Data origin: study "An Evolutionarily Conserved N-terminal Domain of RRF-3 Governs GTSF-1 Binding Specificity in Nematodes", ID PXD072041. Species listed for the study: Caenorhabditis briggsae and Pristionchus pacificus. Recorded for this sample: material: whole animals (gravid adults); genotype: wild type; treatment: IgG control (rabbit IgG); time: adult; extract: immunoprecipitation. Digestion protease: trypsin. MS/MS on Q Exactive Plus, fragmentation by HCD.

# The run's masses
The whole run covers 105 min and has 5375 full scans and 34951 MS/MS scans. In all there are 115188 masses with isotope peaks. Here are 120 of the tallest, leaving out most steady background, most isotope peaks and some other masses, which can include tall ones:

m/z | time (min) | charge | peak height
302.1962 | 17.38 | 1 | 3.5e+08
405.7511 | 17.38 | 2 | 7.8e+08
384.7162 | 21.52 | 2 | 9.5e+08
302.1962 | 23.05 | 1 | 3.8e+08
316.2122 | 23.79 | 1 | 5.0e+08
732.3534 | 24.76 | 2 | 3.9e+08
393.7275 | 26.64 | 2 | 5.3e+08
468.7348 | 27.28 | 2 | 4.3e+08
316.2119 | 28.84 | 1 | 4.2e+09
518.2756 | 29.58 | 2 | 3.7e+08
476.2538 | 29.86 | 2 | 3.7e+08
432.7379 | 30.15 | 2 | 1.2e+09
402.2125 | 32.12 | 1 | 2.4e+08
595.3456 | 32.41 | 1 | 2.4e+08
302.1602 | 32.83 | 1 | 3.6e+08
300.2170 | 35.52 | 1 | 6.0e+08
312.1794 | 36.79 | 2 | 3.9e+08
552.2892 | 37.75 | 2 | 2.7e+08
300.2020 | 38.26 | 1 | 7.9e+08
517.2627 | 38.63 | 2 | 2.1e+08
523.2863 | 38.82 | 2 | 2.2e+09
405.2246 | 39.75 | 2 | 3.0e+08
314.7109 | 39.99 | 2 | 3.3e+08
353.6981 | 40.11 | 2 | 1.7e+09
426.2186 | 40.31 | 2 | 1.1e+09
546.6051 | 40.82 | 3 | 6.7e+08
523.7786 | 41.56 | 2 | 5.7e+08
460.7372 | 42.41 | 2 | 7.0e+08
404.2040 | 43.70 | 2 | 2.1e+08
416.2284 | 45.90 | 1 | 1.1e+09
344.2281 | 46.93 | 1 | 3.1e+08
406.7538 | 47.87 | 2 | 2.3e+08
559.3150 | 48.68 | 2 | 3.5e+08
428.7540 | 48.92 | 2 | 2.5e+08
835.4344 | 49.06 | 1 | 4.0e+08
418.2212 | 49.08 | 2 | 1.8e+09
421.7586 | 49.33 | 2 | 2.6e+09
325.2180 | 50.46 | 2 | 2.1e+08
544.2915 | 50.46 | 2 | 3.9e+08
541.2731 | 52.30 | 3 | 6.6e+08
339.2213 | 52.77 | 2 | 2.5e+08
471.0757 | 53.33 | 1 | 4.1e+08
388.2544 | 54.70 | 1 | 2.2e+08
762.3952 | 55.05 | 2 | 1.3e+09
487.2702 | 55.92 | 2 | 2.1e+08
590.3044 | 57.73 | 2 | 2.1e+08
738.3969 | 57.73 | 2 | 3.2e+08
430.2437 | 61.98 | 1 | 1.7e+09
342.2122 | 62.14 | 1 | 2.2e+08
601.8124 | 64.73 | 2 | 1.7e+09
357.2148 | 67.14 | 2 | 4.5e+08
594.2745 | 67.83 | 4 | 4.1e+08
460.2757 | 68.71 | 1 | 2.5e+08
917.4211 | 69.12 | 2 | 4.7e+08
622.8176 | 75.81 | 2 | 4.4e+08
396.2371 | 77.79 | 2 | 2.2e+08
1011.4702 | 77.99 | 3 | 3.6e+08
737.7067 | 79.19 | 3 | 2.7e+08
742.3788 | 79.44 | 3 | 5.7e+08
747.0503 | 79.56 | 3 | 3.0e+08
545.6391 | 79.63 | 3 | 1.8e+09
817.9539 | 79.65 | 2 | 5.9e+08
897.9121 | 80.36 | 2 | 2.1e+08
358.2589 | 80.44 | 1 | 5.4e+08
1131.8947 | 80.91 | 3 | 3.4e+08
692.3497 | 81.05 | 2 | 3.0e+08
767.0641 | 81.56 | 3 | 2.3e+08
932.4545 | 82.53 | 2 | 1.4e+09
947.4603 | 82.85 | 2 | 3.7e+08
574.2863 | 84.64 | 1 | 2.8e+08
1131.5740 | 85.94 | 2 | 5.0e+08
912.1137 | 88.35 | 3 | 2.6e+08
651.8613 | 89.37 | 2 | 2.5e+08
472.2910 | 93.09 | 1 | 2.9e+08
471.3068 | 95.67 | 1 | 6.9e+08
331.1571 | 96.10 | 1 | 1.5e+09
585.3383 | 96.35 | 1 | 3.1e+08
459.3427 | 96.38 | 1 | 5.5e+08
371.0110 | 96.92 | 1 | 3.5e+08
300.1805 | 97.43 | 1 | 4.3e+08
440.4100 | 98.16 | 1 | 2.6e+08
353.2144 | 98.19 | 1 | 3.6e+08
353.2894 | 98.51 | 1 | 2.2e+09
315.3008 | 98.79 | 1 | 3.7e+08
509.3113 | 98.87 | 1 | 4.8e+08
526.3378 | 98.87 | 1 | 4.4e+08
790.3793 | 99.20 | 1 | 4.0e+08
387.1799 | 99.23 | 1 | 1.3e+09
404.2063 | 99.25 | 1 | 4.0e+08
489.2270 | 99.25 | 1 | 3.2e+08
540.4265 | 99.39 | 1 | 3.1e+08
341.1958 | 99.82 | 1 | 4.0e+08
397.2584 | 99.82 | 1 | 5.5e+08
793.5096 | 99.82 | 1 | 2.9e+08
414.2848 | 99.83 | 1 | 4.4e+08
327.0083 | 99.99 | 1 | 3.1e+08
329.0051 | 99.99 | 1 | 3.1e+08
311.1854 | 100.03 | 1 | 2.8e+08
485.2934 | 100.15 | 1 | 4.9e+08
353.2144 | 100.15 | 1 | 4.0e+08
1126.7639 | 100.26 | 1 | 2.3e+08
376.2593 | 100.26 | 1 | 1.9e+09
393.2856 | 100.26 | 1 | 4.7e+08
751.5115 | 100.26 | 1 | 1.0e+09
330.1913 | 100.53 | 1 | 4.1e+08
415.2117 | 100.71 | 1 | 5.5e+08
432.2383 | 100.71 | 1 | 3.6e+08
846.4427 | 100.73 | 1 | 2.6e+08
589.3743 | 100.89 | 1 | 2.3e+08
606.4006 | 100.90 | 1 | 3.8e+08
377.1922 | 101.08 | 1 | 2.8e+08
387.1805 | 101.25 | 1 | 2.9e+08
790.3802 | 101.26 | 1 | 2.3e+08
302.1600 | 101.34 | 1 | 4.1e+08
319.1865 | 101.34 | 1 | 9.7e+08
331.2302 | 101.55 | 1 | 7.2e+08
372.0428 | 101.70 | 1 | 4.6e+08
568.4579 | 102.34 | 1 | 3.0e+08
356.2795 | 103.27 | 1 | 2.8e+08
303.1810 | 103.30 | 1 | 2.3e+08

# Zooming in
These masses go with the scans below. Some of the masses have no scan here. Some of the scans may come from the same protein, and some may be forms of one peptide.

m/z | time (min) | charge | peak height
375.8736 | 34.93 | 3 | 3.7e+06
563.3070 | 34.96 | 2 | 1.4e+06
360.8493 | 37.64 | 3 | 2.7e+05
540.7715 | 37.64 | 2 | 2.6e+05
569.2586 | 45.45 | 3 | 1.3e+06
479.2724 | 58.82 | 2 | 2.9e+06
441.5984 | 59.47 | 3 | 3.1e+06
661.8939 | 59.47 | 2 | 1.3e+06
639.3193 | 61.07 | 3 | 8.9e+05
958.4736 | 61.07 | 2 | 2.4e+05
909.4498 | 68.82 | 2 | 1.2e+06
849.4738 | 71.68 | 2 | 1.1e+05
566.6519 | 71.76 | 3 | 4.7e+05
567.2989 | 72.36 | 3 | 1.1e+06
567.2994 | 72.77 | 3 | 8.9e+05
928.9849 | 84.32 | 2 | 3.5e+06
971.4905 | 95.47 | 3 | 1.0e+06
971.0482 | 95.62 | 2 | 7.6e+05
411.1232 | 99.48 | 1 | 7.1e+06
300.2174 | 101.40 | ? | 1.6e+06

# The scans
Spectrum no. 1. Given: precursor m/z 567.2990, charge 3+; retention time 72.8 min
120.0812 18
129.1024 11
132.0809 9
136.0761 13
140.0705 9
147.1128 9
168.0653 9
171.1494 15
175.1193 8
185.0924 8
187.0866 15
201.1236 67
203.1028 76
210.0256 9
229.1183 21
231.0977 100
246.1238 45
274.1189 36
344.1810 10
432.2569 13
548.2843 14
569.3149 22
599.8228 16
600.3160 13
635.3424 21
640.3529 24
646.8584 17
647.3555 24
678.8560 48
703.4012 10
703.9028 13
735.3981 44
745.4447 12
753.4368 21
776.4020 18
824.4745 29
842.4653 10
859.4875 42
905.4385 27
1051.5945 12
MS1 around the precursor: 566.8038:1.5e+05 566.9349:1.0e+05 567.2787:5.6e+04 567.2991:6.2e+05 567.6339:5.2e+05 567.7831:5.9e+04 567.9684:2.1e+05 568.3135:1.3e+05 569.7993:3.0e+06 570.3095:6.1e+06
Annotated peaks: 175.1193 = y1; 432.2569 = y4; 569.3149 = y5; 640.3529 = y6; 753.4368 = y7; 824.4745 = y8; 1051.5945 = y10; 599.8228 = y11(2+); 635.3424 = y12(2+); 678.8560 = y13(2+); 735.3981 = y14(2+); 231.0977 = b2; 344.1810 = b3; 646.8584 = y13-CH4SO(2+); 703.4012 = y14-CH4SO(2+); 203.1028 = a2; 201.1236 = internal LS; 647.3555 = y13-CH4SO(2+) isotope; 703.9028 = y14-CH4SO(2+) isotope
Peptide: TELSAM(+15.99)NLALAHSLGR
Reliability: 99%
Protein: Nol-5 (WBGene00111398, A0A2A6C4Z1, Pristionchus pacificus)

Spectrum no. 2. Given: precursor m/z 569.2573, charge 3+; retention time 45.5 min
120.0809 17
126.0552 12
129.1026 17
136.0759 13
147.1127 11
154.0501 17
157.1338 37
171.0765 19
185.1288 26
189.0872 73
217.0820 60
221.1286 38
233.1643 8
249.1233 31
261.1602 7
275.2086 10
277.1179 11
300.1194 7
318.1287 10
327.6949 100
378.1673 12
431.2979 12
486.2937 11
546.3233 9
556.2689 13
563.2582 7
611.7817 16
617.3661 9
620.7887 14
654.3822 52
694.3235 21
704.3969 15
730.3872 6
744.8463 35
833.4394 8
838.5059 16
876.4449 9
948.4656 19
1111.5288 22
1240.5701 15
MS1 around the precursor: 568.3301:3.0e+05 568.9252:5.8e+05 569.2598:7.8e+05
Annotated peaks: 147.1127 = y1; 275.2086 = y2; 431.2979 = y4; 546.3233 = y5; 617.3661 = y6; 704.3969 = y7; 833.4394 = y8; 948.4656 = y9; 1111.5288 = y10; 556.2689 = y10(2+); 1240.5701 = y11; 620.7887 = y11(2+); 694.3235 = y12(2+); 744.8463 = y13(2+); 217.0820 = b2; 318.1287 = b3; 129.1026 = y1-H2O; 611.7817 = y11-H2O(2+); 300.1194 = b3-H2O; 189.0872 = a2; 221.1286 = internal TF-CO; 249.1233 = internal TF; 277.1179 = internal FE; 378.1673 = internal ETF; 120.0809 = immonium F; 136.0759 = immonium Y
Peptide: SETFEYDESADGVKK selected as M+1
Reliability: 90%
Protein: Nol-5 (WBGene00111398, A0A2A6C4Z1, Pristionchus pacificus)

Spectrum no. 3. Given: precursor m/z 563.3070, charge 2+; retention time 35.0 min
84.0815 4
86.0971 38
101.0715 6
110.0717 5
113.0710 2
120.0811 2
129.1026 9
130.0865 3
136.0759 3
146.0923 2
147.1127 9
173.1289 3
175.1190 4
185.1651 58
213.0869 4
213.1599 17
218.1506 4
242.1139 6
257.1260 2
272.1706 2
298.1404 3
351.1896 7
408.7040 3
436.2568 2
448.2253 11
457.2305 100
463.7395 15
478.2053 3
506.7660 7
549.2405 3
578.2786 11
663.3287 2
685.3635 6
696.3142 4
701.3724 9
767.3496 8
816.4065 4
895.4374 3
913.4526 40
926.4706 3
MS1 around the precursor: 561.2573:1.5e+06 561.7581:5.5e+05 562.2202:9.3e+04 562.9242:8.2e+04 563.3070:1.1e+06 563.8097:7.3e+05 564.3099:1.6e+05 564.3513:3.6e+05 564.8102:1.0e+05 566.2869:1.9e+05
Annotated peaks: 147.1127 = y1; 218.1506 = y2; 436.2568 = y4; 701.3724 = y6; 351.1896 = y6(2+); 816.4065 = y7; 408.7040 = y7(2+); 913.4526 = y8; 457.2305 = y8(2+); 506.7660 = y9(2+); 213.1599 = b2; 129.1026 = y1-H2O; 130.0865 = y1-NH3; 895.4374 = y8-H2O; 448.2253 = y8-H2O(2+); 185.1651 = a2; 213.0869 = internal PD; 478.2053 = internal PDHQ; 549.2405 = internal PDHQA; 696.3142 = internal PDHQAF; 84.0815 = immonium K-NH3; 86.0971 = immonium L/I; 101.0715 = immonium Q; 110.0717 = immonium H; 120.0811 = immonium F
Peptide: IVPDHQAFAK
Reliability: 99%
Protein: Nol-5 (WBGene00111398, A0A2A6C4Z1, Pristionchus pacificus)

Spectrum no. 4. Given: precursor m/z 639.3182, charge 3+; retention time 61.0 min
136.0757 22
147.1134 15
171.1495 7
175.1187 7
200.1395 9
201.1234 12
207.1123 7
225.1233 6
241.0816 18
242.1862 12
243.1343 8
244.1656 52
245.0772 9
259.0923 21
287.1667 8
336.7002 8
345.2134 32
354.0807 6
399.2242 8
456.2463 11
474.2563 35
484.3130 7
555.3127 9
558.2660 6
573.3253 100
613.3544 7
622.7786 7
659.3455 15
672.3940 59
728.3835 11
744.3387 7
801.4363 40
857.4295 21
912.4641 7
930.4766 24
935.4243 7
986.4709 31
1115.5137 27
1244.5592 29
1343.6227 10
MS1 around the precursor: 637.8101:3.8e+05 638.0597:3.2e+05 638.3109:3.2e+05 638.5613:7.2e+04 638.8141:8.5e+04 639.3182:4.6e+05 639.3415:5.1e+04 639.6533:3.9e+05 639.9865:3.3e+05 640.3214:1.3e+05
Annotated peaks: 147.1134 = y1; 244.1656 = y2; 345.2134 = y3; 474.2563 = y4; 573.3253 = y5; 287.1667 = y5(2+); 672.3940 = y6; 336.7002 = y6(2+); 801.4363 = y7; 930.4766 = y8; 242.1862 = b2; 484.3130 = b4; 613.3544 = b5; 728.3835 = b6; 857.4295 = b7; 986.4709 = b8; 1115.5137 = b9; 558.2660 = b9(2+); 1244.5592 = b10; 622.7786 = b10(2+); 1343.6227 = b11; 456.2463 = y4-H2O; 555.3127 = y5-H2O; 912.4641 = y8-H2O; 225.1233 = internal LE-H2O; 241.0816 = internal EE-H2O; 243.1343 = internal LE; 245.0772 = internal ED; 259.0923 = internal EE
Peptide: IKLEEDEEEEVVETPK
Reliability: 99%
Protein: Nol-5 (WBGene00111398, A0A2A6C4Z1, Pristionchus pacificus)

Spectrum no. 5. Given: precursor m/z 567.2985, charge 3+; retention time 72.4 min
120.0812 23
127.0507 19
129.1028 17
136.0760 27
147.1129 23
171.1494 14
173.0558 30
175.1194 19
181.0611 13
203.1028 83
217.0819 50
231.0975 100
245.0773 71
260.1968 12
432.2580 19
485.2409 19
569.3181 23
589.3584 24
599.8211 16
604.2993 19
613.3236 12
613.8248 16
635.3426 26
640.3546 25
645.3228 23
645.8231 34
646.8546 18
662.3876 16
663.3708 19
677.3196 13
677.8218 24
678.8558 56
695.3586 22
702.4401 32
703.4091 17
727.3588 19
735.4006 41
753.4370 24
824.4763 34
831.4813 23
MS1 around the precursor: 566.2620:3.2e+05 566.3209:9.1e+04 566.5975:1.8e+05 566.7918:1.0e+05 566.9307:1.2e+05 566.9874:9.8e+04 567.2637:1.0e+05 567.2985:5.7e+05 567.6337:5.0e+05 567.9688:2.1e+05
The same precursor as scan 1 and at about the same time. Shared peaks include scan 1's y5, y6, y7, y8, y11(2+), y12(2+), y13(2+) and y14(2+).
Annotated peaks: 175.1194 = y1; 432.2580 = y4; 569.3181 = y5; 640.3546 = y6; 753.4370 = y7; 824.4763 = y8; 599.8211 = y11(2+); 635.3426 = y12(2+); 678.8558 = y13(2+); 735.4006 = y14(2+); 231.0975 = b2; 646.8546 = y13-CH4SO(2+); 203.1028 = a2
Peptide: TELSAM(+15.99)NLALAHSLGR
Reliability: 99%
Protein: Nol-5 (WBGene00111398, A0A2A6C4Z1, Pristionchus pacificus)

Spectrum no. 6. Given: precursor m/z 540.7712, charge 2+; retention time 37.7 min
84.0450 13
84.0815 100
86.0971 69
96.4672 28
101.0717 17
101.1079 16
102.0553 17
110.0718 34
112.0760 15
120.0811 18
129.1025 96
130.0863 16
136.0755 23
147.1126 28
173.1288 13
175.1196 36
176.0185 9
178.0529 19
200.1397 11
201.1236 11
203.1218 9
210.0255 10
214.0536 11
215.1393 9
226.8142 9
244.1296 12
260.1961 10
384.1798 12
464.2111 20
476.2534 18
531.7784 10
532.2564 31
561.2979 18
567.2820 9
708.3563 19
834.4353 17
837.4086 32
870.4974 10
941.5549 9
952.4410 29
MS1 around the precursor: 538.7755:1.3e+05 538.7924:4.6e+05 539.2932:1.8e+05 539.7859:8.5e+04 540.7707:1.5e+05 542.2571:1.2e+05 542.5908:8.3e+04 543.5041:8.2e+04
Annotated peaks: 175.1196 = y1; 561.2979 = y5; 708.3563 = y6; 837.4086 = y7; 952.4410 = y8; 244.1296 = b2; 101.1079 = a1; 532.2564 = p-NH3(2+); 84.0450 = immonium E-H2O; 84.0815 = immonium K-NH3; 86.0971 = immonium L/I; 102.0553 = immonium E; 120.0811 = immonium F
Peptide: KDEFGSIER
Reliability: 90%
Protein: SHSP domain-containing protein (WBGene00305079, A0A8R1V3B6, Pristionchus pacificus)

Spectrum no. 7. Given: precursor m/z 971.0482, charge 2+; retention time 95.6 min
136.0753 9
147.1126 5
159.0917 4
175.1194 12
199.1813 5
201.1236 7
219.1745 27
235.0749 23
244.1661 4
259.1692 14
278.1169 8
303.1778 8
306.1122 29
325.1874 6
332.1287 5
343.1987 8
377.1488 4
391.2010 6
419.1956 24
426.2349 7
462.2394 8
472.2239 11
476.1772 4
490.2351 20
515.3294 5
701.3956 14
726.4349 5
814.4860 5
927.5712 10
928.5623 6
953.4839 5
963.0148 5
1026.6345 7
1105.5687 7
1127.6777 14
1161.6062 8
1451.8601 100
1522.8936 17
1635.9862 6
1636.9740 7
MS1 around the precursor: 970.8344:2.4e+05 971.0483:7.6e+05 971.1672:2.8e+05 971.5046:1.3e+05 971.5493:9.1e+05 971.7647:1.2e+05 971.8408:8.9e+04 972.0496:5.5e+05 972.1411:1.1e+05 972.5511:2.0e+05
Annotated peaks: 175.1194 = y1; 303.1778 = y3; 515.3294 = y5; 701.3956 = y7; 814.4860 = y8; 927.5712 = y9; 1026.6345 = y10; 1127.6777 = y11; 1451.8601 = y14; 726.4349 = y14(2+); 1522.8936 = y15; 1635.9862 = y16; 235.0749 = b2; 306.1122 = b3; 419.1956 = b4; 490.2351 = b5; 426.2349 = b5-CH4SO; 472.2239 = b5-H2O; 278.1169 = a3; 391.2010 = a4; 462.2394 = a5; 201.1236 = internal TV; 325.1874 = internal PNL; 343.1987 = internal SALA
Peptide: M(+15.99)SALAPNLTVLLGELVGAR
Reliability: 99%
Protein: Nol-5 (WBGene00111398, A0A2A6C4Z1, Pristionchus pacificus)

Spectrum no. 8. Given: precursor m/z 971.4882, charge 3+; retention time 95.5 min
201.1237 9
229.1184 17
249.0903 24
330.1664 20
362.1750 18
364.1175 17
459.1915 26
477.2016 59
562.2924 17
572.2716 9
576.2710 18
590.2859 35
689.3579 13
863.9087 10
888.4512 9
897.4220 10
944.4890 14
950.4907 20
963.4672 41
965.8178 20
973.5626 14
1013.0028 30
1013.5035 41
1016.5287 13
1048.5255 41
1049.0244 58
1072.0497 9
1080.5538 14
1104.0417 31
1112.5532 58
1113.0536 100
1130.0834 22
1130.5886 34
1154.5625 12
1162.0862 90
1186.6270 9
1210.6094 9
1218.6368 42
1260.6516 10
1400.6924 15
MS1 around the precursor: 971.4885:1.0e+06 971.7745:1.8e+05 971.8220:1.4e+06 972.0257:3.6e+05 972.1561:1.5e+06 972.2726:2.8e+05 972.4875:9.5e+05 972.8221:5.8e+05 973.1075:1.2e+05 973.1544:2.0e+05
Annotated peaks: 897.4220 = y7; 1154.5625 = y9; 963.4672 = y16(2+); 1013.0028 = y17(2+); 1048.5255 = y18(2+); 1112.5532 = y19(2+); 1162.0862 = y20(2+); 1218.6368 = y21(2+); 229.1184 = b2; 330.1664 = b3; 477.2016 = b4; 590.2859 = b5; 689.3579 = b6; 888.4512 = b8; 1016.5287 = y18-CH4SO(2+); 1080.5538 = y19-CH4SO(2+); 1104.0417 = y19-NH3(2+); 1130.0834 = y20-CH4SO(2+); 1186.6270 = y21-CH4SO(2+); 459.1915 = b4-H2O; 572.2716 = b5-H2O; 201.1237 = a2; 562.2924 = a5; 965.8178 = p-NH3(3+); 249.0903 = internal TM(+15.99); 362.1750 = internal TM(+15.99)I; 364.1175 = internal DTM(+15.99); 1013.5035 = y17(2+) isotope; 1049.0244 = y18(2+) isotope; 1113.0536 = y19(2+) isotope; 1130.5886 = y20-CH4SO(2+) isotope
Peptide: IDTM(+15.99)IVQAVSLLDDLDKELNNYAM(+15.99)R
Reliability: 90%
Protein: Nol-5 (WBGene00111398, A0A2A6C4Z1, Pristionchus pacificus)

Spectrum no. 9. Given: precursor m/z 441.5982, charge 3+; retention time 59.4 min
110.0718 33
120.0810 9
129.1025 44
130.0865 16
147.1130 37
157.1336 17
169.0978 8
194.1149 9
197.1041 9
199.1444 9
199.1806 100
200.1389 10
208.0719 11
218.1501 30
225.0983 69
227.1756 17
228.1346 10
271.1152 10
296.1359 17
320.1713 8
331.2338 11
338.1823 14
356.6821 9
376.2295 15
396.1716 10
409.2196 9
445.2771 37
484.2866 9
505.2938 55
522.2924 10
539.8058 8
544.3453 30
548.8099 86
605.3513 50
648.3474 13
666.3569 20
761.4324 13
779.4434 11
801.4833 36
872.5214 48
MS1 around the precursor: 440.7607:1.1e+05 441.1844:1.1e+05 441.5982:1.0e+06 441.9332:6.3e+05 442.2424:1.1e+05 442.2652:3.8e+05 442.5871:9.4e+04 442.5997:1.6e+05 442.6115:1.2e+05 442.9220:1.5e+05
Annotated peaks: 147.1130 = y1; 218.1501 = y2; 331.2338 = y3; 445.2771 = y4; 544.3453 = y5; 801.4833 = y8; 872.5214 = y9; 505.2938 = y10(2+); 548.8099 = y11(2+); 605.3513 = y12(2+); 227.1756 = b2; 666.3569 = b7; 779.4434 = b8; 129.1025 = y1-H2O; 130.0865 = y1-NH3; 200.1389 = y2-H2O; 539.8058 = y11-H2O(2+); 648.3474 = b7-H2O; 761.4324 = b8-H2O; 199.1806 = a2; 197.1041 = internal SH-CO; 225.0983 = internal SH; 228.1346 = internal NL; 296.1359 = internal SHA; 320.1713 = internal ISH-H2O; 338.1823 = internal ISH; 409.2196 = internal ISHA; 110.0718 = immonium H
Peptide: LISHAGSLVNLAK
Reliability: 99%
Protein: Nol-5 (WBGene00111398, A0A2A6C4Z1, Pristionchus pacificus)

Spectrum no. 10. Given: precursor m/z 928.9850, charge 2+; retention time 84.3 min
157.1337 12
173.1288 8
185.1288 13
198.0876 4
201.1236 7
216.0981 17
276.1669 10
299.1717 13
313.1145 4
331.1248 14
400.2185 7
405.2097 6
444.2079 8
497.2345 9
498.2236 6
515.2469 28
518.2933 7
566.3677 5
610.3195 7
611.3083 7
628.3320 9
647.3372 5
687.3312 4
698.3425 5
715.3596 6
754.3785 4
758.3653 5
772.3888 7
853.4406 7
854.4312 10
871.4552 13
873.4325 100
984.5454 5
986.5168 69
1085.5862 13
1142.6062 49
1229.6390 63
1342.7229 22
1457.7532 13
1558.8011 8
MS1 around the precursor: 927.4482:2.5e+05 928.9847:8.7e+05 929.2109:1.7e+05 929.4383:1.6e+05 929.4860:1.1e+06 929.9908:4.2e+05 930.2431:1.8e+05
Annotated peaks: 276.1669 = y2; 405.2097 = y3; 518.2933 = y4; 647.3372 = y5; 873.4325 = y7; 986.5168 = y8; 1085.5862 = y9; 1142.6062 = y10; 1229.6390 = y11; 1342.7229 = y12; 1457.7532 = y13; 1558.8011 = y14; 185.1288 = b2; 299.1717 = b3; 400.2185 = b4; 515.2469 = b5; 628.3320 = b6; 715.3596 = b7; 772.3888 = b8; 871.4552 = b9; 984.5454 = b10; 758.3653 = y6-H2O; 497.2345 = b5-H2O; 498.2236 = b5-NH3; 610.3195 = b6-H2O; 611.3083 = b6-NH3; 698.3425 = b7-NH3; 754.3785 = b8-H2O; 853.4406 = b9-H2O; 854.4312 = b9-NH3; 157.1337 = a2; 173.1288 = internal LS-CO; 198.0876 = internal NT-H2O; 201.1236 = internal LS; 216.0981 = internal NT; 313.1145 = internal NTD-H2O; 331.1248 = internal NTD; 444.2079 = internal INTD
Peptide: AINTDLSGVLPEELETR
Reliability: 99%
Protein: Nol-5 (WBGene00111398, A0A2A6C4Z1, Pristionchus pacificus)

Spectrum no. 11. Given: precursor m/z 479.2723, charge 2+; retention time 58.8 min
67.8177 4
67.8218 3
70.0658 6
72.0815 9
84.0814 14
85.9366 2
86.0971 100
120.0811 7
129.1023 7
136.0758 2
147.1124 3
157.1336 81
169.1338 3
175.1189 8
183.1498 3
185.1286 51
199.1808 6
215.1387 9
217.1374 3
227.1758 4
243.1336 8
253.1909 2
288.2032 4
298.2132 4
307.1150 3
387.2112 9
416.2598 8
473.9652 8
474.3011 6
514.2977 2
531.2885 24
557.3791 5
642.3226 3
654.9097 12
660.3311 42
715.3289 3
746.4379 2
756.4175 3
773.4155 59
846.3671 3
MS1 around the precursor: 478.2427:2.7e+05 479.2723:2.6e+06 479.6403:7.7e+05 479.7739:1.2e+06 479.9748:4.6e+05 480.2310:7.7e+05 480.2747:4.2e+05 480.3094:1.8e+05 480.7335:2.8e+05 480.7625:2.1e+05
Annotated peaks: 175.1189 = y1; 288.2032 = y2; 416.2598 = y3; 531.2885 = y4; 660.3311 = y5; 773.4155 = y6; 387.2112 = y6(2+); 185.1286 = b2; 298.2132 = b3; 642.3226 = y5-H2O; 157.1336 = a2; 199.1808 = internal LL-CO; 215.1387 = internal LE-CO; 227.1758 = internal LL; 243.1336 = internal LE; 86.0971 = immonium L/I
Peptide: ALLEDQLR
Reliability: 99%
Protein: Nol-5 (WBGene00111398, A0A2A6C4Z1, Pristionchus pacificus)

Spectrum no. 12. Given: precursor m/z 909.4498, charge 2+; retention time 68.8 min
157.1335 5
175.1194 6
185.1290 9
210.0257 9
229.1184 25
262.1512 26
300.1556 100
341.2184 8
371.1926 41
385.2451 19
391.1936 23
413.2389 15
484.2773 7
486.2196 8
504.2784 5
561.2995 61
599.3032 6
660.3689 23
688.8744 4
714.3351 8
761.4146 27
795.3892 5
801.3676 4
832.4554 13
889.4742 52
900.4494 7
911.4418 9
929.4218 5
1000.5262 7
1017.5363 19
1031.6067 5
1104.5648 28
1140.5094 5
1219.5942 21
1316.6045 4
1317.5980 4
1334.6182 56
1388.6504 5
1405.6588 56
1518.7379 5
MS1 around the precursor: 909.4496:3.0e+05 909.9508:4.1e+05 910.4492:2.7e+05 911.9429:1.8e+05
Annotated peaks: 175.1194 = y1; 262.1512 = y2; 391.1936 = y3; 504.2784 = y4; 561.2995 = y5; 660.3689 = y6; 761.4146 = y7; 832.4554 = y8; 889.4742 = y9; 1017.5363 = y10; 1104.5648 = y11; 1219.5942 = y12; 1334.6182 = y13; 1405.6588 = y14; 1518.7379 = y15; 795.3892 = y16(2+); 229.1184 = b2; 300.1556 = b3; 413.2389 = b4; 484.2773 = b5; 599.3032 = b6; 714.3351 = b7; 801.3676 = b8; 929.4218 = b9; 1316.6045 = y13-H2O; 1317.5980 = y13-NH3; 1140.5094 = b12-H2O; 385.2451 = a4; 900.4494 = p-H2O(2+); 157.1335 = internal AL-CO; 185.1290 = internal AL; 371.1926 = internal DALA
Peptide: IDALADDSQGATVGLESR
Reliability: 99%
Protein: Nol-5 (WBGene00111398, A0A2A6C4Z1, Pristionchus pacificus)

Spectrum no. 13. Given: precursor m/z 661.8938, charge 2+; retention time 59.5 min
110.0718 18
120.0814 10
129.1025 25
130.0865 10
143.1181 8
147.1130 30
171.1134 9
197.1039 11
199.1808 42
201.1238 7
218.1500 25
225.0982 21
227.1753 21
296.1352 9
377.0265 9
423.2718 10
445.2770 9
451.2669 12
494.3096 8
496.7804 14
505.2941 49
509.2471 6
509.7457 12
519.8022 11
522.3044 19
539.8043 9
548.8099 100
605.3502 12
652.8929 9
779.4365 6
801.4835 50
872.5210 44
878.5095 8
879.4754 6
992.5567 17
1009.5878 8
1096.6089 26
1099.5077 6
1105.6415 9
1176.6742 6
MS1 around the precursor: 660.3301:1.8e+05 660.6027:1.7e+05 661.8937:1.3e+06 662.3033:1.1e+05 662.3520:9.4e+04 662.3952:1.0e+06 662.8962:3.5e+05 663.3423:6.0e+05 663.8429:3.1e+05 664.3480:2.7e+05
The same neutral mass as scan 9, at another charge and at about the same time. The peaks in common include scan 9's y1, y2, y4, y8, y9, y10(2+), y11(2+) and y12(2+).
Annotated peaks: 147.1130 = y1; 218.1500 = y2; 445.2770 = y4; 801.4835 = y8; 872.5210 = y9; 1009.5878 = y10; 505.2941 = y10(2+); 1096.6089 = y11; 548.8099 = y11(2+); 605.3502 = y12(2+); 227.1753 = b2; 451.2669 = b4; 522.3044 = b5; 779.4365 = b8; 878.5095 = b9; 992.5567 = b10; 496.7804 = b10(2+); 1105.6415 = b11; 1176.6742 = b12; 129.1025 = y1-H2O; 130.0865 = y1-NH3; 201.1238 = y2-NH3; 539.8043 = y11-H2O(2+); 199.1808 = a2; 423.2718 = a4; 494.3096 = a5; 652.8929 = p-H2O(2+); 197.1039 = internal SH-CO; 225.0982 = internal SH; 296.1352 = internal SHA; 110.0718 = immonium H
Peptide: LISHAGSLVNLAK
Reliability: 99%
Protein: Nol-5 (WBGene00111398, A0A2A6C4Z1, Pristionchus pacificus)

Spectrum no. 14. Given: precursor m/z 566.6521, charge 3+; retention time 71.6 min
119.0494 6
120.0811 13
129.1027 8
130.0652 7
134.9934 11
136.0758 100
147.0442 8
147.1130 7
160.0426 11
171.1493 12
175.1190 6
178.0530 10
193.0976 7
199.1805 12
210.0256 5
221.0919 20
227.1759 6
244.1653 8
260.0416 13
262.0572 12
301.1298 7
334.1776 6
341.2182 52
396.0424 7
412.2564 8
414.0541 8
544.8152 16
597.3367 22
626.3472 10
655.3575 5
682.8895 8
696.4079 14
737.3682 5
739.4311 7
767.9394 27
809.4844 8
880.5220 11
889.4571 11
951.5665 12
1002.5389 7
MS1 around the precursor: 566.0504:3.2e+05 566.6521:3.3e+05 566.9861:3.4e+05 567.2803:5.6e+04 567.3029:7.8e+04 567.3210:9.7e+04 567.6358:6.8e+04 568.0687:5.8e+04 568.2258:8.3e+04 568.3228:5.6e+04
Annotated peaks: 147.1130 = y1; 244.1653 = y2; 341.2182 = y3; 412.2564 = y4; 597.3367 = y6; 696.4079 = y7; 809.4844 = y8; 880.5220 = y9; 951.5665 = y10; 544.8152 = y11(2+); 626.3472 = y12(2+); 682.8895 = y13(2+); 739.4311 = y14(2+); 767.9394 = y15(2+); 221.0919 = b2; 334.1776 = b3; 889.4571 = b8; 1002.5389 = b9; 129.1027 = y1-H2O; 193.0976 = a2; 199.1805 = internal LI-CO; 227.1759 = internal LI; 301.1298 = internal YH; 136.0758 = immonium Y
Peptide: YGLIYHAALVGQAPPK
Reliability: 99%
Protein: Nol-5 (WBGene00111398, A0A2A6C4Z1, Pristionchus pacificus)

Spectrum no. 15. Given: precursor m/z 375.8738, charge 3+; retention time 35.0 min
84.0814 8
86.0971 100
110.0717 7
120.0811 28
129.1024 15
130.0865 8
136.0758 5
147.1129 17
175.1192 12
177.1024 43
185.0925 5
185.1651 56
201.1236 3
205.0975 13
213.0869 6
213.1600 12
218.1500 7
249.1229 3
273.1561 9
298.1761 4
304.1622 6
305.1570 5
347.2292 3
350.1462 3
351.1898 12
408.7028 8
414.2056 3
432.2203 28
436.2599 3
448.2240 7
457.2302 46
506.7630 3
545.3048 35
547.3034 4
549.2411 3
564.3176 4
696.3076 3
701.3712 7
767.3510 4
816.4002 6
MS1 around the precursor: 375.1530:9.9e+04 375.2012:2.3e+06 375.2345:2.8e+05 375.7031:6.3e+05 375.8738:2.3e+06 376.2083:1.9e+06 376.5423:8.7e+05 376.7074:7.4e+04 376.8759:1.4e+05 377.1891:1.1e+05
Same neutral mass as scan 3, at another charge and at about the same time. Shared peaks include that scan's y2, y4, y6, y6(2+), y7, y7(2+), y8(2+) and y9(2+).
Annotated peaks: 147.1129 = y1; 218.1500 = y2; 436.2599 = y4; 564.3176 = y5; 701.3712 = y6; 351.1898 = y6(2+); 816.4002 = y7; 408.7028 = y7(2+); 457.2302 = y8(2+); 305.1570 = y8(3+); 506.7630 = y9(2+); 213.1600 = b2; 129.1024 = y1-H2O; 130.0865 = y1-NH3; 201.1236 = y2-NH3; 448.2240 = y8-H2O(2+); 185.1651 = a2; 185.0925 = internal PD-CO; 213.0869 = internal PD; 350.1462 = internal PDH; 549.2411 = internal PDHQA; 696.3076 = internal PDHQAF; 84.0814 = immonium K-NH3; 86.0971 = immonium L/I; 110.0717 = immonium H; 120.0811 = immonium F
Peptide: IVPDHQAFAK
Reliability: 99%
Protein: Nol-5 (WBGene00111398, A0A2A6C4Z1, Pristionchus pacificus)

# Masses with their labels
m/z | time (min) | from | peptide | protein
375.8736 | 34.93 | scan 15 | IVPDHQAFAK | Nol-5 (A0A2A6C4Z1)
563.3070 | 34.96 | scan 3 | IVPDHQAFAK | Nol-5 (A0A2A6C4Z1)
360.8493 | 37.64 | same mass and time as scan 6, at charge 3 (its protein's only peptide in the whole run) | KDEFGSIER | SHSP domain-containing protein (A0A8R1V3B6) (rests on one peptide)
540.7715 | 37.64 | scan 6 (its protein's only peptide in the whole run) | KDEFGSIER | SHSP domain-containing protein (A0A8R1V3B6) (rests on one peptide)
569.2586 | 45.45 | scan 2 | SETFEYDESADGVKK selected as M+1 | Nol-5 (A0A2A6C4Z1)
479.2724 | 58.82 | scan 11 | ALLEDQLR | Nol-5 (A0A2A6C4Z1)
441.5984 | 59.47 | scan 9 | LISHAGSLVNLAK | Nol-5 (A0A2A6C4Z1)
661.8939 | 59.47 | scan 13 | LISHAGSLVNLAK | Nol-5 (A0A2A6C4Z1)
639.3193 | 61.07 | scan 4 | IKLEEDEEEEVVETPK | Nol-5 (A0A2A6C4Z1)
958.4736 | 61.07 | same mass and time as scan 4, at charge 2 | IKLEEDEEEEVVETPK | Nol-5 (A0A2A6C4Z1)
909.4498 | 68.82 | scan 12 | IDALADDSQGATVGLESR | Nol-5 (A0A2A6C4Z1)
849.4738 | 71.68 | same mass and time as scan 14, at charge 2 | YGLIYHAALVGQAPPK | Nol-5 (A0A2A6C4Z1)
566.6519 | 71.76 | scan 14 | YGLIYHAALVGQAPPK | Nol-5 (A0A2A6C4Z1)
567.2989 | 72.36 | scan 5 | TELSAM(+15.99)NLALAHSLGR | Nol-5 (A0A2A6C4Z1)
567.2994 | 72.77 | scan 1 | TELSAM(+15.99)NLALAHSLGR | Nol-5 (A0A2A6C4Z1)
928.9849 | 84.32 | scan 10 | AINTDLSGVLPEELETR | Nol-5 (A0A2A6C4Z1)
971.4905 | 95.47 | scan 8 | IDTM(+15.99)IVQAVSLLDDLDKELNNYAM(+15.99)R | Nol-5 (A0A2A6C4Z1)
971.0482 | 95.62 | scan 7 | M(+15.99)SALAPNLTVLLGELVGAR | Nol-5 (A0A2A6C4Z1)
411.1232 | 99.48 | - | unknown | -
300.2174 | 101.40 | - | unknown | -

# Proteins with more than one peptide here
- Scans 1, 2, 3, 4, 5, 7, 8, 9, 10, 11, 12, 13, 14 and 15: 11 peptides of Nol-5 (WBGene00111398, A0A2A6C4Z1, Pristionchus pacificus). These scans cover residues 1073-1088, 1098-1122, 1137-1146, 1157-1173, 1219-1250, 1278-1293, 1312-1337, 1361-1375 and 1396-1411 of its 1976 residues.